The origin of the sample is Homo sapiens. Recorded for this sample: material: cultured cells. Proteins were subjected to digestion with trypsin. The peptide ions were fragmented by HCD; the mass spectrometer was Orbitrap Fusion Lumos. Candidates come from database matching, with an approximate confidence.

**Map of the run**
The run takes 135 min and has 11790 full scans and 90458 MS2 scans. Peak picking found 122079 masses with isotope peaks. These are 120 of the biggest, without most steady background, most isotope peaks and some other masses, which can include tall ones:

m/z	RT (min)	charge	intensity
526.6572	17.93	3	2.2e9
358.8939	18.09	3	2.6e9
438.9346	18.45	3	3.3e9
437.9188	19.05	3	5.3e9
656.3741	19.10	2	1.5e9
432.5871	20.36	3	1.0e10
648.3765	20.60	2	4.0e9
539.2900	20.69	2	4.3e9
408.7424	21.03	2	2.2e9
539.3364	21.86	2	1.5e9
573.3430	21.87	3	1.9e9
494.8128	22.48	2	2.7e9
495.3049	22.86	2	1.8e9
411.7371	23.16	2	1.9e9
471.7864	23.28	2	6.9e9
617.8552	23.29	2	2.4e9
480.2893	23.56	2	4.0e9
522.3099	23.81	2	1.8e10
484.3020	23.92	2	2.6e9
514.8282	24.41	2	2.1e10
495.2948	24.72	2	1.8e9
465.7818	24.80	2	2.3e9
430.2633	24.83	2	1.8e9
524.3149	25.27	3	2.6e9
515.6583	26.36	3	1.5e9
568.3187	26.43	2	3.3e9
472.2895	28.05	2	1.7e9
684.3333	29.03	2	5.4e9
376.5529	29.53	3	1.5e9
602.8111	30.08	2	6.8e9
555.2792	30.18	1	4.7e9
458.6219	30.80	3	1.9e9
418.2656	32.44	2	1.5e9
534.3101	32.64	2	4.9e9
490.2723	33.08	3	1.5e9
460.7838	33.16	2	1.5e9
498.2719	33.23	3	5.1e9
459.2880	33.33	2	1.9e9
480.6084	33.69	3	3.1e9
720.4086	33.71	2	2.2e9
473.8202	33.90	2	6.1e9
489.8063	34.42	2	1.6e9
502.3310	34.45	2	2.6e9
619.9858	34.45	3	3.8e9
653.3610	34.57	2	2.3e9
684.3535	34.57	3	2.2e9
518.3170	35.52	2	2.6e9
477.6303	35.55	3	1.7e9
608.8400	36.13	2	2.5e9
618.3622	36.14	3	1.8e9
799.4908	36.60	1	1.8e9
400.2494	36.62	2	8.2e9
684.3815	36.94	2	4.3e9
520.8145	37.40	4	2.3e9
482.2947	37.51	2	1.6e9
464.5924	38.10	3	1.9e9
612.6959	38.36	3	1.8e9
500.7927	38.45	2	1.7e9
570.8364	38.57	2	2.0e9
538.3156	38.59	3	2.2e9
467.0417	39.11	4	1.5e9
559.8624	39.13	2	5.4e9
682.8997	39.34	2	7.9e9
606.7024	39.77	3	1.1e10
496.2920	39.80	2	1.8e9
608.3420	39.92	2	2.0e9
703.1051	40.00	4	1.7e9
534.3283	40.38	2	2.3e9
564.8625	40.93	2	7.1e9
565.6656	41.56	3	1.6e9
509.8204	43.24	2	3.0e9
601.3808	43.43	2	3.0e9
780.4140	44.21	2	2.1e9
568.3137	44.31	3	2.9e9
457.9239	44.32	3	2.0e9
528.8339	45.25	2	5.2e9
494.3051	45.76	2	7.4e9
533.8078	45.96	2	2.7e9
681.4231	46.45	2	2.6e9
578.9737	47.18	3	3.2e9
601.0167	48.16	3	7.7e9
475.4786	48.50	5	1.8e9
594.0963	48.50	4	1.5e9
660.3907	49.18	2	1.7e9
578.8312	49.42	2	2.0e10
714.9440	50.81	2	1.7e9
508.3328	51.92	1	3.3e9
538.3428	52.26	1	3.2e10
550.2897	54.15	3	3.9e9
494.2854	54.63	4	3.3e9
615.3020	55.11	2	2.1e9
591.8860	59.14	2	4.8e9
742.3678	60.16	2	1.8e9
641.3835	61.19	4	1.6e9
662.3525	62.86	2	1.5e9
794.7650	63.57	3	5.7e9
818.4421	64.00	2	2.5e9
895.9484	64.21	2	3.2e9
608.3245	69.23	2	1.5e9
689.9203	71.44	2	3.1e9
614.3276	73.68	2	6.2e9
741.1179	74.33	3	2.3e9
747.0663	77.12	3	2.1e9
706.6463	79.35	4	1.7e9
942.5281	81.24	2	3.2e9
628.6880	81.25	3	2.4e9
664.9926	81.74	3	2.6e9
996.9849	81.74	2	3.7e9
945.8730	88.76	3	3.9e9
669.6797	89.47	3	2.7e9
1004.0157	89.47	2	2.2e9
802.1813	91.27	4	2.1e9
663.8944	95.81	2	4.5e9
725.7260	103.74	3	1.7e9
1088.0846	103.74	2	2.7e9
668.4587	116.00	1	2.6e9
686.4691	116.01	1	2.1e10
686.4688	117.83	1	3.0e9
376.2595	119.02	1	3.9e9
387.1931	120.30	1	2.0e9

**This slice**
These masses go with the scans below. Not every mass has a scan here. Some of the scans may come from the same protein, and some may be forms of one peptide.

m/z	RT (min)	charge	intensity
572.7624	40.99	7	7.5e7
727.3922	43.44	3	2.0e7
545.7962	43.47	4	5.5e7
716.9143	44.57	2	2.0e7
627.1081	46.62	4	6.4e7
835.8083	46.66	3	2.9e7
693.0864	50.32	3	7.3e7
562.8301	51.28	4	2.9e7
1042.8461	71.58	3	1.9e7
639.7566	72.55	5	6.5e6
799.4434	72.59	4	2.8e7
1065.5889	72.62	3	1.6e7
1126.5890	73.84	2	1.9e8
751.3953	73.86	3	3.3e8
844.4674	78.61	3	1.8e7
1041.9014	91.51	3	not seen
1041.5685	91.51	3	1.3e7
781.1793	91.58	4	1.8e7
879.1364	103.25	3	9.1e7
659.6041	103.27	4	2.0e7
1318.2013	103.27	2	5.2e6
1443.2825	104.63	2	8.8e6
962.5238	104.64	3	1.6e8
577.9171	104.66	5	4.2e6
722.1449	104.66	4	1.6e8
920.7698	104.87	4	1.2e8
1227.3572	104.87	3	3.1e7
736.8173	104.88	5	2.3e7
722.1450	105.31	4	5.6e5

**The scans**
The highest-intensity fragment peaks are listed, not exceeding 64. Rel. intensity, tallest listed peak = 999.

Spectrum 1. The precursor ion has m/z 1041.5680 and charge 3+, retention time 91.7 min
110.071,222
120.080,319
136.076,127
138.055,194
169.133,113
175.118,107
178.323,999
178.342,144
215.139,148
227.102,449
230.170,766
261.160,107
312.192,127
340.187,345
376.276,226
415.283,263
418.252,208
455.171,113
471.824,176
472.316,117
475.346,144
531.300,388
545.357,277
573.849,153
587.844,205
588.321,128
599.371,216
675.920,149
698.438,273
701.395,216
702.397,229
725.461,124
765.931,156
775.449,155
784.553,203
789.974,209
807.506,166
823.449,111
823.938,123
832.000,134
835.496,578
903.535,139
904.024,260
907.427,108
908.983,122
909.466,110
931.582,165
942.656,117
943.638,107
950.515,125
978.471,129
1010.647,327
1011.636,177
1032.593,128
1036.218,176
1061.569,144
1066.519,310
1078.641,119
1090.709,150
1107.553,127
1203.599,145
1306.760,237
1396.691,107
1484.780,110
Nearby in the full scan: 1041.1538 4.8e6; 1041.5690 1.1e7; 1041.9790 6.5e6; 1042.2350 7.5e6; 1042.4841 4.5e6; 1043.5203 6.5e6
Best candidate: (tmt)-EK(tmt)LIFPYVELDLHSYDLGIENR selected as M+1 80%
Source protein: Isocitrate dehydrogenase [NADP] cytoplasmic (IDH1, O75874), if the peptide is right
Assignments:
110.071 → immonium H
120.080 → immonium F
136.076 → immonium Y
175.118 → y1
230.170 → cleaved tag
415.283 → b3^2
471.824 → b4^2
545.357 → b5^2
588.321 → y5
701.395 → y6
702.397 → y6+i
903.535 → b11^2
942.656 → b4
1066.519 → y9
1203.599 → y10

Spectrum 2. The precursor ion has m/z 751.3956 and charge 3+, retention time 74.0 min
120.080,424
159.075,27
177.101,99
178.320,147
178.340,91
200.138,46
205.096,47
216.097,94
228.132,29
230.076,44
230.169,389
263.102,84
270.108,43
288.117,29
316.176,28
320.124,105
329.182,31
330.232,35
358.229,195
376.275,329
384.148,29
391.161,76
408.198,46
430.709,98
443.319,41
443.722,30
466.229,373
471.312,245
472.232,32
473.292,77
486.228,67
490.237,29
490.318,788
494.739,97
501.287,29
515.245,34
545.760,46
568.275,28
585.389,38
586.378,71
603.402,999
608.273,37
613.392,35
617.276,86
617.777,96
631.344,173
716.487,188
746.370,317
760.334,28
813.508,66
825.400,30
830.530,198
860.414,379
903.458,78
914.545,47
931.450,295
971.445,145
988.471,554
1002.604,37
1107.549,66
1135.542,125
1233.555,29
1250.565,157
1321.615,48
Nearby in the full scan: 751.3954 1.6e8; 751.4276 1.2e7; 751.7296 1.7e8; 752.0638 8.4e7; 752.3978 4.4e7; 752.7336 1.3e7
Best candidate: (tmt)-QLC(cam)DNAGFDATNILNK(tmt) 99%
Source protein: T-complex protein 1 subunit eta (CCT7, Q99832)
Assignments:
120.080 → immonium F
177.101 → GF-CO internal
200.138 → NI-CO internal
205.096 → GF internal
216.097 → TN internal
228.132 → NI internal
230.076 → DN internal
230.169 → cleaved tag
263.102 → FD internal
270.108 → DAT-H2O internal
288.117 → DAT internal
320.124 → GFD internal
329.182 → TNI internal
330.232 → a1
358.229 → b1
376.275 → y1
391.161 → AGFD internal
443.319 → a2
471.312 → b2
473.292 → y2-NH3
490.318 → y2
585.389 → y3-H2O
586.378 → y3-NH3
603.402 → y3
631.344 → b3
716.487 → y4
746.370 → b4
813.508 → y5-NH3
830.530 → y5
860.414 → b5
903.458 → a6
914.545 → y6-NH3
931.450 → b6
971.445 → b7-NH3
988.471 → b7
1107.549 → a8
1135.542 → b8
1250.565 → b9
1321.615 → b10

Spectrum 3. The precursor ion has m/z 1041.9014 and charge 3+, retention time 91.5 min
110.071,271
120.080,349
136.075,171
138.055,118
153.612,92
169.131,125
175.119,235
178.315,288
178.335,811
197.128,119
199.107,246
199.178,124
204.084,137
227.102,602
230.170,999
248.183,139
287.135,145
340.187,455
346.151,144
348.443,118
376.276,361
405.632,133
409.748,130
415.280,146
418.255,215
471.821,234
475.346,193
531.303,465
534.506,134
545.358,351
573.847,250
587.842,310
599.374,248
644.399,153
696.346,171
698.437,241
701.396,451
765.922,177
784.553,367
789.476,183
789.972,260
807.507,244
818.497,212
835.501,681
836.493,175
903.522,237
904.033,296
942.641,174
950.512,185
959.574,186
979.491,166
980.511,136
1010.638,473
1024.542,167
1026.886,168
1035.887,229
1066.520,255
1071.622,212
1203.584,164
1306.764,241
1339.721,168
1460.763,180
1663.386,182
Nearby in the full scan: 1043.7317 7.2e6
Best candidate: (tmt)-EK(tmt)LIFPYVELDLHSYDLGIENR selected as M+2 90%
Source protein: Isocitrate dehydrogenase [NADP] cytoplasmic (IDH1, O75874)
Assignments:
110.071 → immonium H
120.080 → immonium F
136.075 → immonium Y
175.119 → y1
230.170 → cleaved tag
415.280 → b3^2
471.821 → b4^2
545.358 → b5^2
701.396 → y6
789.476 → b9^2
789.972 → b9^2+i
903.522 → b11^2
942.641 → b4
979.491 → y8
1066.520 → y9
1203.584 → y10

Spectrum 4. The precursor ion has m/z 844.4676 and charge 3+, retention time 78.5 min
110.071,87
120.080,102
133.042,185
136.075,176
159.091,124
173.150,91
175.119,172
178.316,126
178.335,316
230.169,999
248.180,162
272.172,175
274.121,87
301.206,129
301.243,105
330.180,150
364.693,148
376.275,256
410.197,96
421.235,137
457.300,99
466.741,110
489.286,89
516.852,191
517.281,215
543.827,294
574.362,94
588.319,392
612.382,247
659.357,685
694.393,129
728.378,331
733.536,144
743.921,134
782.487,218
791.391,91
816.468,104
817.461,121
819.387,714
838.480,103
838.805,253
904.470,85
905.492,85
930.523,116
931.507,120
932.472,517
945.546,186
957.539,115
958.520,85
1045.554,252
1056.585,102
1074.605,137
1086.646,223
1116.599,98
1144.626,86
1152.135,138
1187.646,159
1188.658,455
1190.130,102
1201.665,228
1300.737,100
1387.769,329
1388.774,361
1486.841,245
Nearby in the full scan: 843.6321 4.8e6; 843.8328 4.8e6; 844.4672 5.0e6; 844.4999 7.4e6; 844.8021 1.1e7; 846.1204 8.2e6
Best candidate: (tmt)-ASEAAC(cam)LIVSVDETIK(tmt)NPR 99%
Source protein: T-complex protein 1 subunit eta (CCT7, Q99832)
Assignments:
133.042 → immonium C(cam)
175.119 → y1
230.169 → cleaved tag
272.172 → y2
274.121 → C(cam)L internal
301.206 → b1
489.286 → a3
517.281 → b3
543.827 → y7^2
588.319 → b4
659.357 → b5
694.393 → y10^2
743.921 → y11^2
791.391 → a6
819.387 → b6
904.470 → a7
932.472 → b7
1045.554 → b8
1086.646 → y7
1144.626 → b9
1201.665 → y8
1300.737 → y9
1387.769 → y10
1388.774 → y10+i
1486.841 → y11

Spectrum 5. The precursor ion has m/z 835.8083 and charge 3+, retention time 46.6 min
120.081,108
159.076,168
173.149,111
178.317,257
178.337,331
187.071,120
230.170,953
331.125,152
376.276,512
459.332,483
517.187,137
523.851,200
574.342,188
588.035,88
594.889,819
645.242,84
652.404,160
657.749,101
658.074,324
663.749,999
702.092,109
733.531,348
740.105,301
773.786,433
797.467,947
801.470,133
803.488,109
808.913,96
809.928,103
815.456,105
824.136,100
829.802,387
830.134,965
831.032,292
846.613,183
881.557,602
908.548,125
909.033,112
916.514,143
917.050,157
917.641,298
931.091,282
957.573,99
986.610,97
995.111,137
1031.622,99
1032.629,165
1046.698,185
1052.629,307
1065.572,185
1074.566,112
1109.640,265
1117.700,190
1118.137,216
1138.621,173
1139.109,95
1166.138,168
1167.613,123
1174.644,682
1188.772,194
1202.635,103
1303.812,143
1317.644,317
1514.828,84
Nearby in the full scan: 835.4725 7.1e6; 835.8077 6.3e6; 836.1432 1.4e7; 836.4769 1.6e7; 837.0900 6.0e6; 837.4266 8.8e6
Best candidate: DATNDQVTK(tmt)DAAEAIK(tmt)K(tmt) 99%
Source protein: Isocitrate dehydrogenase [NADP] cytoplasmic (IDH1, O75874)
Assignments:
159.076 → a2
187.071 → b2
230.170 → cleaved tag
331.125 → TND internal
376.276 → y1
459.332 → y4^2
517.187 → b5
523.851 → y5^2
574.342 → TK(tmt)D internal
594.889 → y7^2
645.242 → b6
652.404 → y8^2
733.531 → y2
740.105 → y14^3
773.786 → y15^3
797.467 → y16^3
829.802 → prec-H2O^3
830.134 → prec-NH3^3
831.032 → y9^2
846.613 → y3
881.557 → y10^2
917.641 → y4
931.091 → y11^2
986.610 → y12-NH3^2
995.111 → y12^2
1046.698 → y5
1052.629 → y13^2
1065.572 → b16^2
1109.640 → y14^2
1188.772 → y7
1202.635 → b9
1303.812 → y8
1317.644 → b10

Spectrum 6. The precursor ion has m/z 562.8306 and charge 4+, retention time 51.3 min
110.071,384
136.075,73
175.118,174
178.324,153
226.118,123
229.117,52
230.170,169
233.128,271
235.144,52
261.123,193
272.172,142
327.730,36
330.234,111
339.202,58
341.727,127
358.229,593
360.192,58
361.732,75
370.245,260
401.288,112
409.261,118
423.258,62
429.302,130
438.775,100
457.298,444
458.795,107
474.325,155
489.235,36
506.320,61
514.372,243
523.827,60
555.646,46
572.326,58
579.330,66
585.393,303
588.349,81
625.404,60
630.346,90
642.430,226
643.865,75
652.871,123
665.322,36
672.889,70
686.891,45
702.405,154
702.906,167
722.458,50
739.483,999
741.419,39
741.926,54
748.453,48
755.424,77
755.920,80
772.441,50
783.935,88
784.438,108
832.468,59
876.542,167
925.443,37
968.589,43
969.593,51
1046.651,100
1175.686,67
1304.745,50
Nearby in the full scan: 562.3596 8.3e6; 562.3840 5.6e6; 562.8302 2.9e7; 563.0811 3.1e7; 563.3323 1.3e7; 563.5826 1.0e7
Best candidate: QVK(tmt)PYVEEGLHPQIIIR 99%
Source protein: T-complex protein 1 subunit eta (CCT7, Q99832)
Assignments:
110.071 → immonium H
136.075 → immonium Y
175.118 → y1
226.118 → PQ internal
229.117 → VE internal
230.170 → cleaved tag
233.128 → PY-CO internal
261.123 → PY internal
339.202 → PQI internal
341.727 → b4^2
360.192 → PYV internal
361.732 → y6-NH3^2
370.245 → y6^2
401.288 → y3
423.258 → b5^2
438.775 → y7^2
489.235 → PYVE internal
514.372 → y4
523.827 → y9^2
585.393 → b3
588.349 → y10^2
625.404 → y5-NH3
630.346 → b9^2
642.430 → y5
643.865 → y11-H2O^2
652.871 → y11^2
686.891 → b10^2
702.405 → y12^2
702.906 → y12^2+i
722.458 → y6-NH3
739.483 → y6
755.424 → b11^2
755.920 → b11^2+i
783.935 → y13^2
784.438 → y13^2+i
832.468 → y14^2
876.542 → y7
1046.651 → y9
1175.686 → y10
1304.745 → y11

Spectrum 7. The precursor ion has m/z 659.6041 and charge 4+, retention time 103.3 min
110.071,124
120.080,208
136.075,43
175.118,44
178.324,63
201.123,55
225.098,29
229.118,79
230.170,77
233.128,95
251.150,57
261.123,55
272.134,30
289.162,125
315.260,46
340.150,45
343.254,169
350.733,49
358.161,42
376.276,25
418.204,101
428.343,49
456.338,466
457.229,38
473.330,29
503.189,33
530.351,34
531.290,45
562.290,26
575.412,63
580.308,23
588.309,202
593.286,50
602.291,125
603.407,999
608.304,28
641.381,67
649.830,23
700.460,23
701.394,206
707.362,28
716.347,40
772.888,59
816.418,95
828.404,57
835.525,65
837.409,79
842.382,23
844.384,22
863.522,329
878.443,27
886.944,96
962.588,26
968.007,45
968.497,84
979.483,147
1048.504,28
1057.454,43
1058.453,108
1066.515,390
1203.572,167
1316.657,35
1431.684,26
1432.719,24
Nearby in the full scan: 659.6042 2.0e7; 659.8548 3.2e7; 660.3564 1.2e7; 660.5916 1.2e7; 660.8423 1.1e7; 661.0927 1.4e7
Best candidate: (tmt)-LIFPYVELDLHSYDLGIENR 99%
Source protein: Isocitrate dehydrogenase [NADP] cytoplasmic (IDH1, O75874)
Assignments:
110.071 → immonium H
120.080 → immonium F
136.075 → immonium Y
175.118 → y1
201.123 → VE-CO internal
225.098 → HS internal
229.118 → VE internal
230.170 → cleaved tag
233.128 → PY-CO internal
251.150 → LH internal
261.123 → PY internal
272.134 → y2-NH3
289.162 → y2
315.260 → a1
340.150 → ELD-H2O internal
343.254 → b1
358.161 → ELD internal
418.204 → y3
428.343 → a2
456.338 → b2
457.229 → VELD internal
503.189 → HSYD internal
531.290 → y4
575.412 → a3
588.309 → y5
593.286 → y10-H2O^2
602.291 → y10^2
603.407 → b3
649.830 → y11-H2O^2
700.460 → b4
701.394 → y6
716.347 → y12^2
772.888 → y13^2
816.418 → y7
828.404 → y14-H2O^2
835.525 → a5
837.409 → y14^2
863.522 → b5
886.944 → y15^2
962.588 → b6
968.007 → b14^2
979.483 → y8
1048.504 → y9-H2O
1066.515 → y9
1203.572 → y10
1316.657 → y11
1431.684 → y12

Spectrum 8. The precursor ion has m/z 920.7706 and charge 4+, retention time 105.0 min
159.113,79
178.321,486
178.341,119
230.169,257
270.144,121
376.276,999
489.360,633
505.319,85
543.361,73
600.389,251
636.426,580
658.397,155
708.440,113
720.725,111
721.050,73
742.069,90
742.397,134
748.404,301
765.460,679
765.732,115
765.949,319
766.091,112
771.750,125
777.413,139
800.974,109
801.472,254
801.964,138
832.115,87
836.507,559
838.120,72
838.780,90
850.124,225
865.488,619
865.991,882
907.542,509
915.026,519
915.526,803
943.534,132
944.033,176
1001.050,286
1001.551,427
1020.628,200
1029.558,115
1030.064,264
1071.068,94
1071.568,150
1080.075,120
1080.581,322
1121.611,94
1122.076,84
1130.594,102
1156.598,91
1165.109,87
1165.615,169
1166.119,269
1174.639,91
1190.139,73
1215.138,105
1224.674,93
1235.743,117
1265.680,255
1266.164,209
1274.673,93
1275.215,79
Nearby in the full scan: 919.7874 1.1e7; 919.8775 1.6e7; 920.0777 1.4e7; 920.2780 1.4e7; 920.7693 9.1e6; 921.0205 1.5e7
Best candidate: (tmt)-TLVDIAK(tmt)SQDAEVGDGTTSVTLLAAEFLK(tmt) 99%
Source protein: T-complex protein 1 subunit eta (CCT7, Q99832)
Assignments:
230.169 → cleaved tag
376.276 → y1
489.360 → y2
600.389 → b7^2
636.426 → y3
658.397 → b4
765.460 → y4
800.974 → b11^2
836.507 → y5
865.488 → b12^2
865.991 → b12^2+i
907.542 → y6
915.026 → b13^2
915.526 → b13^2+i
943.534 → b14^2
944.033 → b14^2+i
1001.050 → b15^2
1001.551 → b15^2+i
1020.628 → y7
1029.558 → b16^2
1030.064 → b16^2+i
1071.068 → b17-H2O^2
1071.568 → b17-NH3^2
1080.075 → b17^2
1121.611 → b18-H2O^2
1130.594 → b18^2
1165.109 → b19-H2O^2
1165.615 → b19-NH3^2
1166.119 → b19-NH3^2+i
1215.138 → b20-NH3^2
1265.680 → b21-NH3^2

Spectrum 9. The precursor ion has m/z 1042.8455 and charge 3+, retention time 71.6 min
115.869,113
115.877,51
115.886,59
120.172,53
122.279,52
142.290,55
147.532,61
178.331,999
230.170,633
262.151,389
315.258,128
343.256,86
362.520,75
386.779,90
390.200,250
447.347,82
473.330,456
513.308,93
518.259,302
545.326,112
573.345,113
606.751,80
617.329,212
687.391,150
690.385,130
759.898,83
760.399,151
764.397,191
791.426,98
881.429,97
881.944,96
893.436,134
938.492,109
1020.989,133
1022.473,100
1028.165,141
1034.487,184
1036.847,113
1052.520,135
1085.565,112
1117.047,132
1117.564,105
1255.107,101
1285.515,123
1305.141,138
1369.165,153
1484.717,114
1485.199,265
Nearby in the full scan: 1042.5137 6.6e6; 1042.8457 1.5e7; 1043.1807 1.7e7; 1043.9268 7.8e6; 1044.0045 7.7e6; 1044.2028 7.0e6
Best candidate: (tmt)-C(cam)QVFEETQIGGERYNFFTGC(cam)PK(tmt) selected as M+1 99%
Source protein: T-complex protein 1 subunit eta (CCT7, Q99832)
Assignments:
230.170 → cleaved tag
390.200 → b1
473.330 → y2
518.259 → b2
617.329 → b3
690.385 → y4
759.898 → y10^2
760.399 → y10^2+i
764.397 → b4
791.426 → y5
881.429 → y13^2
893.436 → b5
938.492 → y6
1020.989 → b15^2
1022.473 → b6
1036.847 → prec-NH3^3
1052.520 → y16^2
1085.565 → y7
1117.047 → y17^2
1255.107 → y19^2

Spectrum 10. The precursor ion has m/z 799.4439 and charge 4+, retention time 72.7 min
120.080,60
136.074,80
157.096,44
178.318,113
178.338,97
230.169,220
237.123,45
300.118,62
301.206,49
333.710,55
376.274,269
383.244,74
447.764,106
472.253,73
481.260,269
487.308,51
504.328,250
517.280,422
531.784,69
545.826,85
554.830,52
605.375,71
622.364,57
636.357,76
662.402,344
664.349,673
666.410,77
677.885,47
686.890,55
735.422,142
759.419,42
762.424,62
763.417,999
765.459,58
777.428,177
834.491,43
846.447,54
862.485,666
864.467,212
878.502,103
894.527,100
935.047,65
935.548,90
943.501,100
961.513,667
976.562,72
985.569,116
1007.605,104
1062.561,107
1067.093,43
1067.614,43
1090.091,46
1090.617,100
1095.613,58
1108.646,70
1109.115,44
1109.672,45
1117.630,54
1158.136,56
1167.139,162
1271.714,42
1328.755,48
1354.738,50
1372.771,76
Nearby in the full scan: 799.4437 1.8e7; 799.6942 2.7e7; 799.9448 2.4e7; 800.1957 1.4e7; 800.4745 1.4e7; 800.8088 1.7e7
Best candidate: (tmt)-ATDFVVPGPGK(tmt)VEITYTPSDGTQK(tmt) 99%
Source protein: Isocitrate dehydrogenase [NADP] cytoplasmic (IDH1, O75874)
Assignments:
120.080 → immonium F
136.074 → immonium Y
230.169 → cleaved tag
300.118 → PSD internal
301.206 → b1
376.274 → y1
472.253 → y7-H2O^2
481.260 → y7^2
487.308 → y2-NH3
504.328 → y2
517.280 → b3
531.784 → y8^2
605.375 → y3
636.357 → a4
662.402 → y4
664.349 → b4
666.410 → PGPGK(tmt) internal
735.422 → a5
759.419 → y5-H2O
763.417 → b5
777.428 → y5
834.491 → a6
846.447 → y6-H2O
862.485 → b6
864.467 → y6
878.502 → b13^2
935.047 → b14^2
935.548 → b14^2+i
943.501 → y7-H2O
961.513 → y7
976.562 → b15-H2O^2
985.569 → b15^2
1062.561 → y8
1067.093 → b16^2
1109.115 → b17-NH3^2
1117.630 → b17^2
1158.136 → y18-H2O^2
1167.139 → y18^2

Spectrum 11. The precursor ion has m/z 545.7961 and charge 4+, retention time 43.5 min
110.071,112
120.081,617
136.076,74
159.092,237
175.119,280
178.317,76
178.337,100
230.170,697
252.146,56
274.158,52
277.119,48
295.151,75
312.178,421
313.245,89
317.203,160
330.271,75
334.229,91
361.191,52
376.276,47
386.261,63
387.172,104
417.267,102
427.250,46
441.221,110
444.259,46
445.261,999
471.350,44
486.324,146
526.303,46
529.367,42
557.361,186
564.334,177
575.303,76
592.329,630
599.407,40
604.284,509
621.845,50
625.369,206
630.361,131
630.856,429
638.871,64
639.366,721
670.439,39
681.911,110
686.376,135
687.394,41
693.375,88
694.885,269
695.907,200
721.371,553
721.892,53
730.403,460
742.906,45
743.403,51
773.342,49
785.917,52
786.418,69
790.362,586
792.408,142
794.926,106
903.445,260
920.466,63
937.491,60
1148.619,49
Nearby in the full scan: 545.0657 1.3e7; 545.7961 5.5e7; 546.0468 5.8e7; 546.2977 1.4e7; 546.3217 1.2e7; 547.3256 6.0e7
Best candidate: (tmt)-SQFEAQK(tmt)IWYEHR 99%
Source protein: Isocitrate dehydrogenase [NADP] cytoplasmic (IDH1, O75874)
Assignments:
110.071 → immonium H
120.081 → immonium F
136.076 → immonium Y
159.092 → immonium W
175.119 → y1
230.170 → cleaved tag
277.119 → FE internal
295.151 → y2-NH3
312.178 → y2
317.203 → b1
387.172 → y5-NH3^2
417.267 → a2
427.250 → b2-H2O
441.221 → y3
445.261 → b2
471.350 → K(tmt)I internal
486.324 → QK(tmt) internal
557.361 → AQK(tmt) internal
564.334 → a3
575.303 → b3-NH3
592.329 → b3
599.407 → QK(tmt)I internal
604.284 → y4
621.845 → y7-H2O^2
630.361 → b7-H2O^2
630.856 → y7^2
639.366 → b7^2
686.376 → y8-NH3^2
687.394 → b8-NH3^2
693.375 → a4
694.885 → y8^2
695.907 → b8^2
721.371 → b4
721.892 → y9-NH3^2
730.403 → y9^2
773.342 → y5-NH3
785.917 → y10-H2O^2
786.418 → y10-NH3^2
790.362 → y5
792.408 → b5
794.926 → y10^2
903.445 → y6
920.466 → b6

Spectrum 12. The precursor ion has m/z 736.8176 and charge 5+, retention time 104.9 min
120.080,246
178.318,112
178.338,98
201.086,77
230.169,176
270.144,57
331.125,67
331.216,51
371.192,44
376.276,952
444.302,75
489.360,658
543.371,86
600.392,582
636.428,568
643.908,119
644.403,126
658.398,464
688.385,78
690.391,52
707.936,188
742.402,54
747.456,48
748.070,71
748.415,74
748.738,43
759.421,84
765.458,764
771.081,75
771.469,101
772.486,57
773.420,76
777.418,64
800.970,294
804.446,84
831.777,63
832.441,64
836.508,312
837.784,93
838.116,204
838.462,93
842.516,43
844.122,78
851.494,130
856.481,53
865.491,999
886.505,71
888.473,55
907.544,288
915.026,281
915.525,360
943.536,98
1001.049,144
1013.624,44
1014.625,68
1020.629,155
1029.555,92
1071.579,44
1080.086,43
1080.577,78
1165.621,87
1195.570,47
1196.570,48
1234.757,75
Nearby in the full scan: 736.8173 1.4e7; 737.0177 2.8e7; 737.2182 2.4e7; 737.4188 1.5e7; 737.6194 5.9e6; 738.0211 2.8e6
Same neutral mass as scan 8, at another charge and at about the same time. The peaks in common include scan 8's b16^2, b17^2, y1, y2, y3, y5, y6 and y7.
Best candidate: (tmt)-TLVDIAK(tmt)SQDAEVGDGTTSVTLLAAEFLK(tmt) 99%
Source protein: T-complex protein 1 subunit eta (CCT7, Q99832)
Assignments:
120.080 → immonium F
201.086 → AE internal
230.169 → cleaved tag
331.125 → SQD internal
331.216 → b1
376.276 → y1
444.302 → b2
489.360 → y2
543.371 → b3
600.392 → b7^2
636.428 → y3
643.908 → b8^2
658.398 → b4
688.385 → K(tmt)SQD internal
707.936 → b9^2
747.456 → y4-H2O
800.970 → b11^2
836.508 → y5
842.516 → b6
856.481 → b12-H2O^2
865.491 → b12^2
907.544 → y6
915.026 → b13^2
915.525 → b13^2+i
943.536 → b14^2
1001.049 → b15^2
1020.629 → y7
1029.555 → b16^2
1071.579 → b17-NH3^2
1080.086 → b17^2
1165.621 → b19-NH3^2
1234.757 → y9

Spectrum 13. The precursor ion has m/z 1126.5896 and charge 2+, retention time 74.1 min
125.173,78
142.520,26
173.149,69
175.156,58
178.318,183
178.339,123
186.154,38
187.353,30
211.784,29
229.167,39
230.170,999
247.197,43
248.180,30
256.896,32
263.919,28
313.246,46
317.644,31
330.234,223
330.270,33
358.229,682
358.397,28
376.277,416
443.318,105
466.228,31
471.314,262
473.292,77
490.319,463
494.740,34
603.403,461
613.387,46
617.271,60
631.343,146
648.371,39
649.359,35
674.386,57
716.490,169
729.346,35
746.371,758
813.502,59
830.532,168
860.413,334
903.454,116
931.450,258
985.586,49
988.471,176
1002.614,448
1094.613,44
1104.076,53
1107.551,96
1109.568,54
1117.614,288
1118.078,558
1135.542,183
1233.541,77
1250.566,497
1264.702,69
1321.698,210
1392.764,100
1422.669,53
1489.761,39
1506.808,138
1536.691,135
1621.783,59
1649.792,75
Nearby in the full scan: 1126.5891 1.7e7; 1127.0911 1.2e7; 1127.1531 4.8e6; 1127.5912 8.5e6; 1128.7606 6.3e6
The same neutral mass as scan 2, at another charge and at about the same time. The peaks in common include that scan's b7, b8, b9, y1, y2, y3, y4 and y5.
Best candidate: (tmt)-QLC(cam)DNAGFDATNILNK(tmt) 99%
Source protein: T-complex protein 1 subunit eta (CCT7, Q99832)
Assignments:
230.170 → cleaved tag
330.234 → a1
358.229 → b1
376.277 → y1
443.318 → a2
471.314 → b2
473.292 → y2-NH3
490.319 → y2
603.403 → y3
631.343 → b3
716.490 → y4
729.346 → b4-NH3
746.371 → b4
813.502 → y5-NH3
830.532 → y5
860.413 → b5
903.454 → a6
931.450 → b6
985.586 → y7-NH3
988.471 → b7
1002.614 → y7
1107.551 → a8
1118.078 → prec-NH3^2
1135.542 → b8
1233.541 → b9-NH3
1250.566 → b9
1264.702 → y9
1392.764 → y11
1506.808 → y12
1536.691 → b12
1621.783 → a13
1649.792 → b13

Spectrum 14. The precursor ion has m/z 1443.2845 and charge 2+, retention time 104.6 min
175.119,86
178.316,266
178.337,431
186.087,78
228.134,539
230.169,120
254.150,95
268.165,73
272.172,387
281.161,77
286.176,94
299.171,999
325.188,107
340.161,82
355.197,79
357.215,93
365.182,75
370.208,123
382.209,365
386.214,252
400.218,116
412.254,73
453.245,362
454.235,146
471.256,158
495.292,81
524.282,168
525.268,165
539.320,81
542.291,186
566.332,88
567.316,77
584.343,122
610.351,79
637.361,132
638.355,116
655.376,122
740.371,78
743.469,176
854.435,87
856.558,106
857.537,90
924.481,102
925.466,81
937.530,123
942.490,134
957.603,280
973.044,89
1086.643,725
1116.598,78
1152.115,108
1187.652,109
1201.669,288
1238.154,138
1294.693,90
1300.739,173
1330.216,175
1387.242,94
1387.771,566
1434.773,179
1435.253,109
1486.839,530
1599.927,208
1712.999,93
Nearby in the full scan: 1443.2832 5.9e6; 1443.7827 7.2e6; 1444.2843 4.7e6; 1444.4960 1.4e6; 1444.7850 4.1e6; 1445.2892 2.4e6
Compared with scan 4, the neutral mass is about 354.17 Da heavier. The peaks in common include scan 4's y1, y2, y7, y8, y9, y10 and y11. Moved by the same mass: scan 4's b1 to 655.376 (b7 here), b4 to 942.490 (b10 here).
Best candidate: INALTAASEAAC(cam)LIVSVDETIK(tmt)NPR 99%
Source protein: T-complex protein 1 subunit eta (CCT7, Q99832)
Assignments:
175.119 → y1
186.087 → NA internal
228.134 → b2
230.169 → cleaved tag
268.165 → ALT-H2O internal
272.172 → y2
281.161 → b3-H2O
286.176 → ALT internal
299.171 → b3
357.215 → ALTA internal
386.214 → y3
400.218 → NALT internal
412.254 → b4
495.292 → b5-H2O
566.332 → b6-H2O
567.316 → b6-NH3
584.343 → b6
637.361 → b7-H2O
638.355 → b7-NH3
655.376 → b7
743.469 → y4
856.558 → y5
924.481 → b10-H2O
925.466 → b10-NH3
942.490 → b10
957.603 → y6
1086.643 → y7
1201.669 → y8
1300.739 → y9
1387.771 → y10
1434.773 → prec-NH3^2
1486.839 → y11
1599.927 → y12
1712.999 → y13

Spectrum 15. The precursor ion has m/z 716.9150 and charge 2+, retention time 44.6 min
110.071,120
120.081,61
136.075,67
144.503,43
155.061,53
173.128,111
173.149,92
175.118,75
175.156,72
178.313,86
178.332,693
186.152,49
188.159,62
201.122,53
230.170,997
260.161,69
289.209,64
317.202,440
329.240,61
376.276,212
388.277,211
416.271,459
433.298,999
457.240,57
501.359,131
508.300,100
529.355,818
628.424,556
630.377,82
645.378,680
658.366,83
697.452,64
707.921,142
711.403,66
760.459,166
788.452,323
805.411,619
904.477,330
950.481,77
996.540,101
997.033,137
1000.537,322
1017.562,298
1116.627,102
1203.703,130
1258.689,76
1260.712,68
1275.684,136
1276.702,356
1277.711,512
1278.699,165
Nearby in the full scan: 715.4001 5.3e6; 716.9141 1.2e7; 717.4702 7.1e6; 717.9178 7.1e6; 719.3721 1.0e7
Best candidate: (tmt)-SVLVC(cam)PDGK(tmt) 99%
Source protein: Isocitrate dehydrogenase [NADP] cytoplasmic (IDH1, O75874) (or a close relative)
Assignments:
230.170 → cleaved tag
289.209 → a1
317.202 → b1
376.276 → y1
388.277 → a2
416.271 → b2
433.298 → y2
501.359 → a3
529.355 → b3
628.424 → b4
645.378 → y4
760.459 → a5
788.452 → b5
805.411 → y5
904.477 → y6
1000.537 → b7
1017.562 → y7
1116.627 → y8

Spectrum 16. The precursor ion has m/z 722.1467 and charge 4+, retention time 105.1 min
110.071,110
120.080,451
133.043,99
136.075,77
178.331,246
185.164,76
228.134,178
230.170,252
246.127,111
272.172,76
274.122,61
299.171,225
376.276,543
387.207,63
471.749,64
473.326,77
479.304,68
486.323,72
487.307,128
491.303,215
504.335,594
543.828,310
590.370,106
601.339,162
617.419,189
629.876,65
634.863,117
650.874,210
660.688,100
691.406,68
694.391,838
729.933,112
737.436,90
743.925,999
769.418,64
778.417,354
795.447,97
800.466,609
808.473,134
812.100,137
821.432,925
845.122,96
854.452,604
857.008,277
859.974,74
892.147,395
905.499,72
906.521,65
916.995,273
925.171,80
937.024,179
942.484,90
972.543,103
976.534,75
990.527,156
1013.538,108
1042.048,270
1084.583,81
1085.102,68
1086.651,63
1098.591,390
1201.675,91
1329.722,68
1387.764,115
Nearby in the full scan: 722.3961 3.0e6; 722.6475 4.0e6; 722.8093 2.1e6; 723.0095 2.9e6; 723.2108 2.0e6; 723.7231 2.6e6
The same neutral mass as scan 14, at another charge and at about the same time. The peaks in common include that scan's b2, b3, b10, y2, y7, y8 and y10.
Best candidate: INALTAASEAAC(cam)LIVSVDETIK(tmt)NPR 99%
Source protein: T-complex protein 1 subunit eta (CCT7, Q99832)
Assignments:
133.043 → immonium C(cam)
228.134 → b2
230.170 → cleaved tag
272.172 → y2
299.171 → b3
387.207 → C(cam)LI internal
479.304 → y6^2
543.828 → y7^2
601.339 → y8^2
650.874 → y9^2
694.391 → y10^2
743.925 → y11^2
800.466 → y12^2
857.008 → y13^2
937.024 → y14^2
942.484 → b10
972.543 → y15^2
1086.651 → y7
1201.675 → y8
1329.722 → y23^2
1387.764 → y10

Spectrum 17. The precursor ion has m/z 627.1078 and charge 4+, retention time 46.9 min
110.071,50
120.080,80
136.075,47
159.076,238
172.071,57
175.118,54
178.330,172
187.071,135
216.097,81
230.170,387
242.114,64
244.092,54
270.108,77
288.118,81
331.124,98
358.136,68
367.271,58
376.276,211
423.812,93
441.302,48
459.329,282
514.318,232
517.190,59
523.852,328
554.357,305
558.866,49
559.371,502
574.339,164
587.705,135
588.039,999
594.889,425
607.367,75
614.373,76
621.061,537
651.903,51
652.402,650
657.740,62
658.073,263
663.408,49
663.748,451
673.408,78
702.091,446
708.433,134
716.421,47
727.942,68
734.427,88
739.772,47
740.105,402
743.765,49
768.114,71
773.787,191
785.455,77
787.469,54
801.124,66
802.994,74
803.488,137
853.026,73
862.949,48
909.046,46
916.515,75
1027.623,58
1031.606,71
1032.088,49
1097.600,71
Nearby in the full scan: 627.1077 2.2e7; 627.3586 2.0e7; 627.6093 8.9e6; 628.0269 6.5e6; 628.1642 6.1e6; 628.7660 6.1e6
Same neutral mass as scan 5, at another charge and at about the same time. Shared peaks include that scan's b5, y1, y4^2, y5^2, y7^2, y8^2, y14^3 and y15^3.
Best candidate: DATNDQVTK(tmt)DAAEAIK(tmt)K(tmt) 99%
Source protein: Isocitrate dehydrogenase [NADP] cytoplasmic (IDH1, O75874)
Assignments:
159.076 → a2
187.071 → b2
216.097 → TN internal
230.170 → cleaved tag
244.092 → DQ internal
270.108 → b3-H2O
288.118 → b3
331.124 → TND internal
358.136 → NDQ internal
367.271 → y2^2
376.276 → y1
423.812 → y3^2
459.329 → y4^2
517.190 → b5
523.852 → y5^2
554.357 → y9^3
559.371 → y6^2
574.339 → TK(tmt)D internal
588.039 → y10^3
594.889 → y7^2
621.061 → y11^3
652.402 → y8^2
663.748 → y12^3
673.408 → VTK(tmt)D internal
702.091 → y13^3
740.105 → y14^3
773.787 → y15^3

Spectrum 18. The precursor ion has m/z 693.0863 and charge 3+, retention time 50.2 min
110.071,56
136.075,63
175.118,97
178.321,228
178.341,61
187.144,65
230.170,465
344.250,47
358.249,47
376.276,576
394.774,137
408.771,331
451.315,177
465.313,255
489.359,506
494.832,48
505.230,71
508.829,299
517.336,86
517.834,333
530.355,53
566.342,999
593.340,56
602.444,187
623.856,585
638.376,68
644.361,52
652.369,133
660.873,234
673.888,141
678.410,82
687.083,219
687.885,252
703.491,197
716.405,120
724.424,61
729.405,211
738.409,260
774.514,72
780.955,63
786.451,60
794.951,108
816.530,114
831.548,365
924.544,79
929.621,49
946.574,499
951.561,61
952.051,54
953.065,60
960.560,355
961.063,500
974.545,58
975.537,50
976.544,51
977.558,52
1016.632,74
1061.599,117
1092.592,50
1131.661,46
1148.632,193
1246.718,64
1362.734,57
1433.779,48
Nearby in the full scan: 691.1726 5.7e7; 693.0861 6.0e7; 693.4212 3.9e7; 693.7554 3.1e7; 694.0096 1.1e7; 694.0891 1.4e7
Best candidate: (tmt)-GK(tmt)ATISN(deam)DGATILK(tmt) 98%
Source protein: T-complex protein 1 subunit eta (CCT7, Q99832)
Assignments:
230.170 → cleaved tag
358.249 → b3^2
376.276 → y1
408.771 → b4^2
465.313 → b5^2
489.359 → y2
508.829 → b6^2
566.342 → b7^2
602.444 → y3
623.856 → b8^2
652.369 → b9^2
687.083 → prec-H2O^3
687.885 → b10^2
703.491 → y4
729.405 → b11-H2O^2
738.409 → b11^2
794.951 → b12^2
816.530 → b4
831.548 → y6
929.621 → b5
946.574 → y7
1061.599 → y8
1131.661 → b7
1148.632 → y9
1246.718 → b8

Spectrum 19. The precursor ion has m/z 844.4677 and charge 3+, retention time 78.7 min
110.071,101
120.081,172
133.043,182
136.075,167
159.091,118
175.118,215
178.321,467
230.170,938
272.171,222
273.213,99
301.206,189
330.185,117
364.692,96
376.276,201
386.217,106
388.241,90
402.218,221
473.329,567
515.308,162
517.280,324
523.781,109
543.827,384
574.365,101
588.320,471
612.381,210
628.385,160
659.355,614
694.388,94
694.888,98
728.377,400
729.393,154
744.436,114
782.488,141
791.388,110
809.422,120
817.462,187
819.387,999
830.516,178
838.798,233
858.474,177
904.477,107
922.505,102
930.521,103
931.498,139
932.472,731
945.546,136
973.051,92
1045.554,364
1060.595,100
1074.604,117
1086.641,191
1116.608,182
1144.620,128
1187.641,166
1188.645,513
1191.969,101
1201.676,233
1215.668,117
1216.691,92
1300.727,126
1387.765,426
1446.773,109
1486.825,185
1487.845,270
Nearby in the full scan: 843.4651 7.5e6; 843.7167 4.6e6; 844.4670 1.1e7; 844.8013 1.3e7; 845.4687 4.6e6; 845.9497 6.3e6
Same precursor as scan 4 and at about the same time. The peaks in common include that scan's y2, y7, y7^2, y8, y9, y10, y10^2 and y11.
Best candidate: (tmt)-ASEAAC(cam)LIVSVDETIK(tmt)NPR 99%
Source protein: T-complex protein 1 subunit eta (CCT7, Q99832)
Assignments:
133.043 → immonium C(cam)
175.118 → y1
230.170 → cleaved tag
272.171 → y2
273.213 → a1
301.206 → b1
386.217 → y3
388.241 → b2
517.280 → b3
543.827 → y7^2
588.320 → b4
659.355 → b5
694.388 → y10^2
694.888 → y10^2+i
791.388 → a6
819.387 → b6
838.798 → prec-NH3^3
904.477 → a7
932.472 → b7
1045.554 → b8
1086.641 → y7
1144.620 → b9
1201.676 → y8
1300.727 → y9
1387.765 → y10
1486.825 → y11

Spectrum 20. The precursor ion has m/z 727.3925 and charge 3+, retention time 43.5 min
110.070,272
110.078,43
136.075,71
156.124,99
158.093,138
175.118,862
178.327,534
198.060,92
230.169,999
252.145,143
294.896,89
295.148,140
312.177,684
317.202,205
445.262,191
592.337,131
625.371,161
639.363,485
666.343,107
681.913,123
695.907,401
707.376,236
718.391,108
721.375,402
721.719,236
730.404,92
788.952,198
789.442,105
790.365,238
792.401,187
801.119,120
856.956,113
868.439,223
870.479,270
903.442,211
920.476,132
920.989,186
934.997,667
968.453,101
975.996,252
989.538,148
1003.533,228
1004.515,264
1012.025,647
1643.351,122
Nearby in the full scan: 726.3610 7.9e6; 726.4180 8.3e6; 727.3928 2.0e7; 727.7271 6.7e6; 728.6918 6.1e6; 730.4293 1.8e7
Same neutral mass as scan 11, in a different charge state and at about the same time. The peaks in common include that scan's b6, b7^2, b8^2, y1, y2, y5, y6 and y9^2.
Best candidate: (tmt)-SQFEAQK(tmt)IWYEHR 99%
Source protein: Isocitrate dehydrogenase [NADP] cytoplasmic (IDH1, O75874)
Assignments:
110.070 → immonium H
136.075 → immonium Y
158.093 → y1-NH3
175.118 → y1
230.169 → cleaved tag
295.148 → y2-NH3
312.177 → y2
317.202 → b1
445.262 → b2
592.337 → b3
639.363 → b7^2
695.907 → b8^2
721.375 → b4
721.719 → prec-NH3^3
730.404 → y9^2
788.952 → b9^2
790.365 → y5
792.401 → b5
870.479 → b10^2
903.442 → y6
920.476 → b6
934.997 → b11^2
1003.533 → b12^2

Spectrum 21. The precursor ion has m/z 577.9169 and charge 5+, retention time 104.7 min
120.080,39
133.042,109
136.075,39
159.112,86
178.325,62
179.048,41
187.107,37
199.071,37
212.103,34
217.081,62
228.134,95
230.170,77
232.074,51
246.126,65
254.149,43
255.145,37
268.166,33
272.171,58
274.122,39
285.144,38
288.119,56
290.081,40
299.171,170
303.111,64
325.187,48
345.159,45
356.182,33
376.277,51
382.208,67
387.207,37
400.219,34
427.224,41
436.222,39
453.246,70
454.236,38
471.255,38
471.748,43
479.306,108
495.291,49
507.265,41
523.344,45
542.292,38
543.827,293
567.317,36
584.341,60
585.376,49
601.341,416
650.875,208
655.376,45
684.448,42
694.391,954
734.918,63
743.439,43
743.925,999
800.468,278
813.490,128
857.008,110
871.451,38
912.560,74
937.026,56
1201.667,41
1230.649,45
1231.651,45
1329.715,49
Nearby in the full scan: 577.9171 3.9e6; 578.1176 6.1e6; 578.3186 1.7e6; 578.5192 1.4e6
The same neutral mass as scan 14, at another charge and at about the same time. Shared peaks include scan 14's b2, b3, b6, b7, y2 and y8.
Best candidate: INALTAASEAAC(cam)LIVSVDETIK(tmt)NPR 95%
Source protein: T-complex protein 1 subunit eta (CCT7, Q99832)
Assignments:
133.042 → immonium C(cam)
159.112 → VS-CO internal
187.107 → VS internal
199.071 → SE-H2O internal
212.103 → NP internal
217.081 → SE internal
228.134 → b2
230.170 → cleaved tag
232.074 → AC(cam) internal
246.126 → C(cam)L-CO internal
255.145 → y2-NH3
272.171 → y2
274.122 → C(cam)L internal
288.119 → ASE internal
299.171 → b3
303.111 → AAC(cam) internal
345.159 → AC(cam)L internal
387.207 → C(cam)LI internal
400.219 → NALT internal
479.306 → y6^2
495.291 → b5-H2O
543.827 → y7^2
567.317 → b6-NH3
584.341 → b6
601.341 → y8^2
650.875 → y9^2
655.376 → b7
694.391 → y10^2
734.918 → y11-H2O^2
743.925 → y11^2
800.468 → y12^2
857.008 → y13^2
871.451 → b9
937.026 → y14^2
1201.667 → y8
1329.715 → y23^2

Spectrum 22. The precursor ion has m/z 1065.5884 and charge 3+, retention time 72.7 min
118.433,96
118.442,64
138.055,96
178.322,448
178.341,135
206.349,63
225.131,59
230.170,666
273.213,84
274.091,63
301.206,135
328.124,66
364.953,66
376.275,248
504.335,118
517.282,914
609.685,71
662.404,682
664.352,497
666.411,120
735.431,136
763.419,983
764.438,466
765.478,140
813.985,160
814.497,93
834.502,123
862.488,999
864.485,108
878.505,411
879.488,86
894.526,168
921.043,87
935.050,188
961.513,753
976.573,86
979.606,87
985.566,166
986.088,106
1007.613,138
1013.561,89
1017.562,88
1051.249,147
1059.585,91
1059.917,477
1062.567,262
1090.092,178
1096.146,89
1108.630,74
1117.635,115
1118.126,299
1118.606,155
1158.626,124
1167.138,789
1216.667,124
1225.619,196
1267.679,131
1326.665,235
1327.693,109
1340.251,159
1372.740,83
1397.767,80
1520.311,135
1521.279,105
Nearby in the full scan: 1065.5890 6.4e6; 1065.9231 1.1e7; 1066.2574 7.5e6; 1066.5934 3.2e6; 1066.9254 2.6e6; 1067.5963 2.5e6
The same neutral mass as scan 10, at another charge and at about the same time. The peaks in common include scan 10's b15^2, b17^2, y1, y2, y4, y7, y8 and y18^2.
Best candidate: (tmt)-ATDFVVPGPGK(tmt)VEITYTPSDGTQK(tmt) 99%
Source protein: Isocitrate dehydrogenase [NADP] cytoplasmic (IDH1, O75874)
Assignments:
230.170 → cleaved tag
273.213 → a1
301.206 → b1
376.275 → y1
504.335 → y2
517.282 → b3
662.404 → y4
664.352 → b4
666.411 → PGPGK(tmt) internal
763.419 → b5
764.438 → b11^2
765.478 → PGPGK(tmt)V internal
813.985 → b12^2
862.488 → b6
878.505 → b13^2
935.050 → b14^2
961.513 → y7
976.573 → b15-H2O^2
985.566 → b15^2
1059.585 → prec-H2O^3
1059.917 → prec-NH3^3
1062.567 → y8
1090.092 → y16^2
1108.630 → b17-H2O^2
1117.635 → b17^2
1118.606 → y17^2
1158.626 → y18-NH3^2
1167.138 → y18^2
1216.667 → y19^2
1225.619 → y9
1326.665 → y10

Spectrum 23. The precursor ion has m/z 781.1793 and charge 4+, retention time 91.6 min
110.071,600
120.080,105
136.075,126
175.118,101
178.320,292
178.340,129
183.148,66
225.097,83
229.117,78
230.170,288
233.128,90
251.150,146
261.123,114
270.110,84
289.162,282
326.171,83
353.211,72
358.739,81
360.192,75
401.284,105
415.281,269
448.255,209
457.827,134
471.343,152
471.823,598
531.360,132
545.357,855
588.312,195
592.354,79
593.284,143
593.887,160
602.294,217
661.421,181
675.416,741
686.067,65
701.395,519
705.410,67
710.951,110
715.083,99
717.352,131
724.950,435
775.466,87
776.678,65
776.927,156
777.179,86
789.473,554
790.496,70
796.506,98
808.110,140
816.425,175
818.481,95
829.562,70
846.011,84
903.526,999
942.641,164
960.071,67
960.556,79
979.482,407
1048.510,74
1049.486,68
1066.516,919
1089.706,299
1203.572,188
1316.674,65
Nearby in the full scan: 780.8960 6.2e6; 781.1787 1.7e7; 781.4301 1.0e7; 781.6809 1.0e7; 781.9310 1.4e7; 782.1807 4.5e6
Compared with scan 7, the neutral mass is about 486.30 Da heavier. The peaks in common include scan 7's y5, y6, y7, y8, y9, y10, y10^2 and y11. Moved by the same mass: scan 7's b1 to 829.562 (b3 here), b2 to 942.641 (b4 here), b3 to 1089.706 (b5 here).
Best candidate: (tmt)-EK(tmt)LIFPYVELDLHSYDLGIENR 98%
Source protein: Isocitrate dehydrogenase [NADP] cytoplasmic (IDH1, O75874)
Assignments:
110.071 → immonium H
120.080 → immonium F
136.075 → immonium Y
175.118 → y1
225.097 → HS internal
229.117 → VE internal
230.170 → cleaved tag
233.128 → PY-CO internal
251.150 → LH internal
261.123 → PY internal
289.162 → y2
358.739 → b2^2
360.192 → PYV internal
415.281 → b3^2
471.823 → b4^2
545.357 → b5^2
588.312 → y5
593.284 → y10-H2O^2
593.887 → b6^2
602.294 → y10^2
675.416 → b7^2
686.067 → b13^3
701.395 → y6
715.083 → b14^3
724.950 → b8^2
776.678 → prec-H2O^4
776.927 → prec-NH3^4
777.179 → prec-NH3^4+i
789.473 → b9^2
816.425 → y7
829.562 → b3
846.011 → b10^2
903.526 → b11^2
942.641 → b4
960.071 → b12^2
979.482 → y8
1048.510 → y9-H2O
1049.486 → y9-NH3
1066.516 → y9
1089.706 → b5
1203.572 → y10
1316.674 → y11

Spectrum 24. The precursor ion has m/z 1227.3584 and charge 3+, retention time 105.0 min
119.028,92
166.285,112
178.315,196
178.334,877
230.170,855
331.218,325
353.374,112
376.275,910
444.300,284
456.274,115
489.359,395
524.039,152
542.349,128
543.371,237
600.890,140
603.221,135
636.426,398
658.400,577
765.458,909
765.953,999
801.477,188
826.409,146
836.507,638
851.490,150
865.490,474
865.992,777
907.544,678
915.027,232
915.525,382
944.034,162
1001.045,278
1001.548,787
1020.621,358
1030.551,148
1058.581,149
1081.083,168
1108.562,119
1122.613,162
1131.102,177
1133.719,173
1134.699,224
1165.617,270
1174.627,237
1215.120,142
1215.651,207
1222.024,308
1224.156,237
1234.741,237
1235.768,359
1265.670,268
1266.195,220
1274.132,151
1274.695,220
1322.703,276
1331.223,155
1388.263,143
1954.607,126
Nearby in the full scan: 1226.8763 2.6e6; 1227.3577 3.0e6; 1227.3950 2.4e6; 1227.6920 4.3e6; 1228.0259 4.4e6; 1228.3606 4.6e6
The same neutral mass as scan 8, at another charge and at about the same time. Recurring here: scan 8's b15^2, y1, y2, y3, y4, y5, y6 and y7.
Best candidate: (tmt)-TLVDIAK(tmt)SQDAEVGDGTTSVTLLAAEFLK(tmt) 99%
Source protein: T-complex protein 1 subunit eta (CCT7, Q99832)
Assignments:
230.170 → cleaved tag
331.218 → b1
376.275 → y1
444.300 → b2
489.359 → y2
543.371 → b3
636.426 → y3
658.400 → b4
765.458 → y4
836.507 → y5
865.490 → b12^2
865.992 → b12^2+i
907.544 → y6
915.027 → b13^2
915.525 → b13^2+i
1001.045 → b15^2
1020.621 → y7
1133.719 → y8
1165.617 → b19-NH3^2
1234.741 → y9
1265.670 → b21-NH3^2

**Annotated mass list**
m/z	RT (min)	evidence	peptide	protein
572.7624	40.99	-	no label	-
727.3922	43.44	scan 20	(tmt)-SQFEAQK(tmt)IWYEHR	IDH1
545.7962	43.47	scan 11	(tmt)-SQFEAQK(tmt)IWYEHR	IDH1
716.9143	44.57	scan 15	(tmt)-SVLVC(cam)PDGK(tmt)	IDH1 (or a close relative)
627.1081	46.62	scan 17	DATNDQVTK(tmt)DAAEAIK(tmt)K(tmt)	IDH1
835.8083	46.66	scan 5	DATNDQVTK(tmt)DAAEAIK(tmt)K(tmt)	IDH1
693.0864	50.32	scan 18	(tmt)-GK(tmt)ATISN(deam)DGATILK(tmt)	CCT7
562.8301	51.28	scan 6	QVK(tmt)PYVEEGLHPQIIIR	CCT7
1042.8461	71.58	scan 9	(tmt)-C(cam)QVFEETQIGGERYNFFTGC(cam)PK(tmt) selected as M+1	CCT7
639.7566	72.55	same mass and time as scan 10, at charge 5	(tmt)-ATDFVVPGPGK(tmt)VEITYTPSDGTQK(tmt)	IDH1
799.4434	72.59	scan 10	(tmt)-ATDFVVPGPGK(tmt)VEITYTPSDGTQK(tmt)	IDH1
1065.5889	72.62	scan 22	(tmt)-ATDFVVPGPGK(tmt)VEITYTPSDGTQK(tmt)	IDH1
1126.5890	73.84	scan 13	(tmt)-QLC(cam)DNAGFDATNILNK(tmt)	CCT7
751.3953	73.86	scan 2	(tmt)-QLC(cam)DNAGFDATNILNK(tmt)	CCT7
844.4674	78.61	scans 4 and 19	(tmt)-ASEAAC(cam)LIVSVDETIK(tmt)NPR	CCT7
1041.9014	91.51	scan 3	(tmt)-EK(tmt)LIFPYVELDLHSYDLGIENR selected as M+2	IDH1
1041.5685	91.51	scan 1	(tmt)-EK(tmt)LIFPYVELDLHSYDLGIENR selected as M+1 (uncertain)	IDH1, if the peptide is right
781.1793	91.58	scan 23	(tmt)-EK(tmt)LIFPYVELDLHSYDLGIENR	IDH1
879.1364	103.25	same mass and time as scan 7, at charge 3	(tmt)-LIFPYVELDLHSYDLGIENR	IDH1
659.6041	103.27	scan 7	(tmt)-LIFPYVELDLHSYDLGIENR	IDH1
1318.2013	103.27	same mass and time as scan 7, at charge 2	(tmt)-LIFPYVELDLHSYDLGIENR	IDH1
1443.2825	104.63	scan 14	INALTAASEAAC(cam)LIVSVDETIK(tmt)NPR	CCT7
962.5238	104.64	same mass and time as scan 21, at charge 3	INALTAASEAAC(cam)LIVSVDETIK(tmt)NPR	CCT7
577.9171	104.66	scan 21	INALTAASEAAC(cam)LIVSVDETIK(tmt)NPR	CCT7
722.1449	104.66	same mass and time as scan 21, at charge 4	INALTAASEAAC(cam)LIVSVDETIK(tmt)NPR	CCT7
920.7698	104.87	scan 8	(tmt)-TLVDIAK(tmt)SQDAEVGDGTTSVTLLAAEFLK(tmt)	CCT7
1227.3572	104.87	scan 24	(tmt)-TLVDIAK(tmt)SQDAEVGDGTTSVTLLAAEFLK(tmt)	CCT7
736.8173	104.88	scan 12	(tmt)-TLVDIAK(tmt)SQDAEVGDGTTSVTLLAAEFLK(tmt)	CCT7
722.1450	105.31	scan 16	INALTAASEAAC(cam)LIVSVDETIK(tmt)NPR	CCT7

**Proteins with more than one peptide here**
- Scans 2, 4, 6, 8, 9, 12, 13, 14, 16, 18, 19, 21 and 24: 7 peptides of T-complex protein 1 subunit eta (CCT7, Q99832). These scans cover residues 54-67, 78-123, 345-366, 448-463 and 500-524 of its 543 residues.
- Scans 3, 5, 7, 10, 11, 15, 17, 20, 22 and 23: 6 peptides of Isocitrate dehydrogenase [NADP] cytoplasmic (IDH1, O75874). These scans cover residues 28-66, 141-164, 237-249 and 293-301 of its 414 residues. 1 of the peptides could also come from a close relative. Scan 1 may belong here too.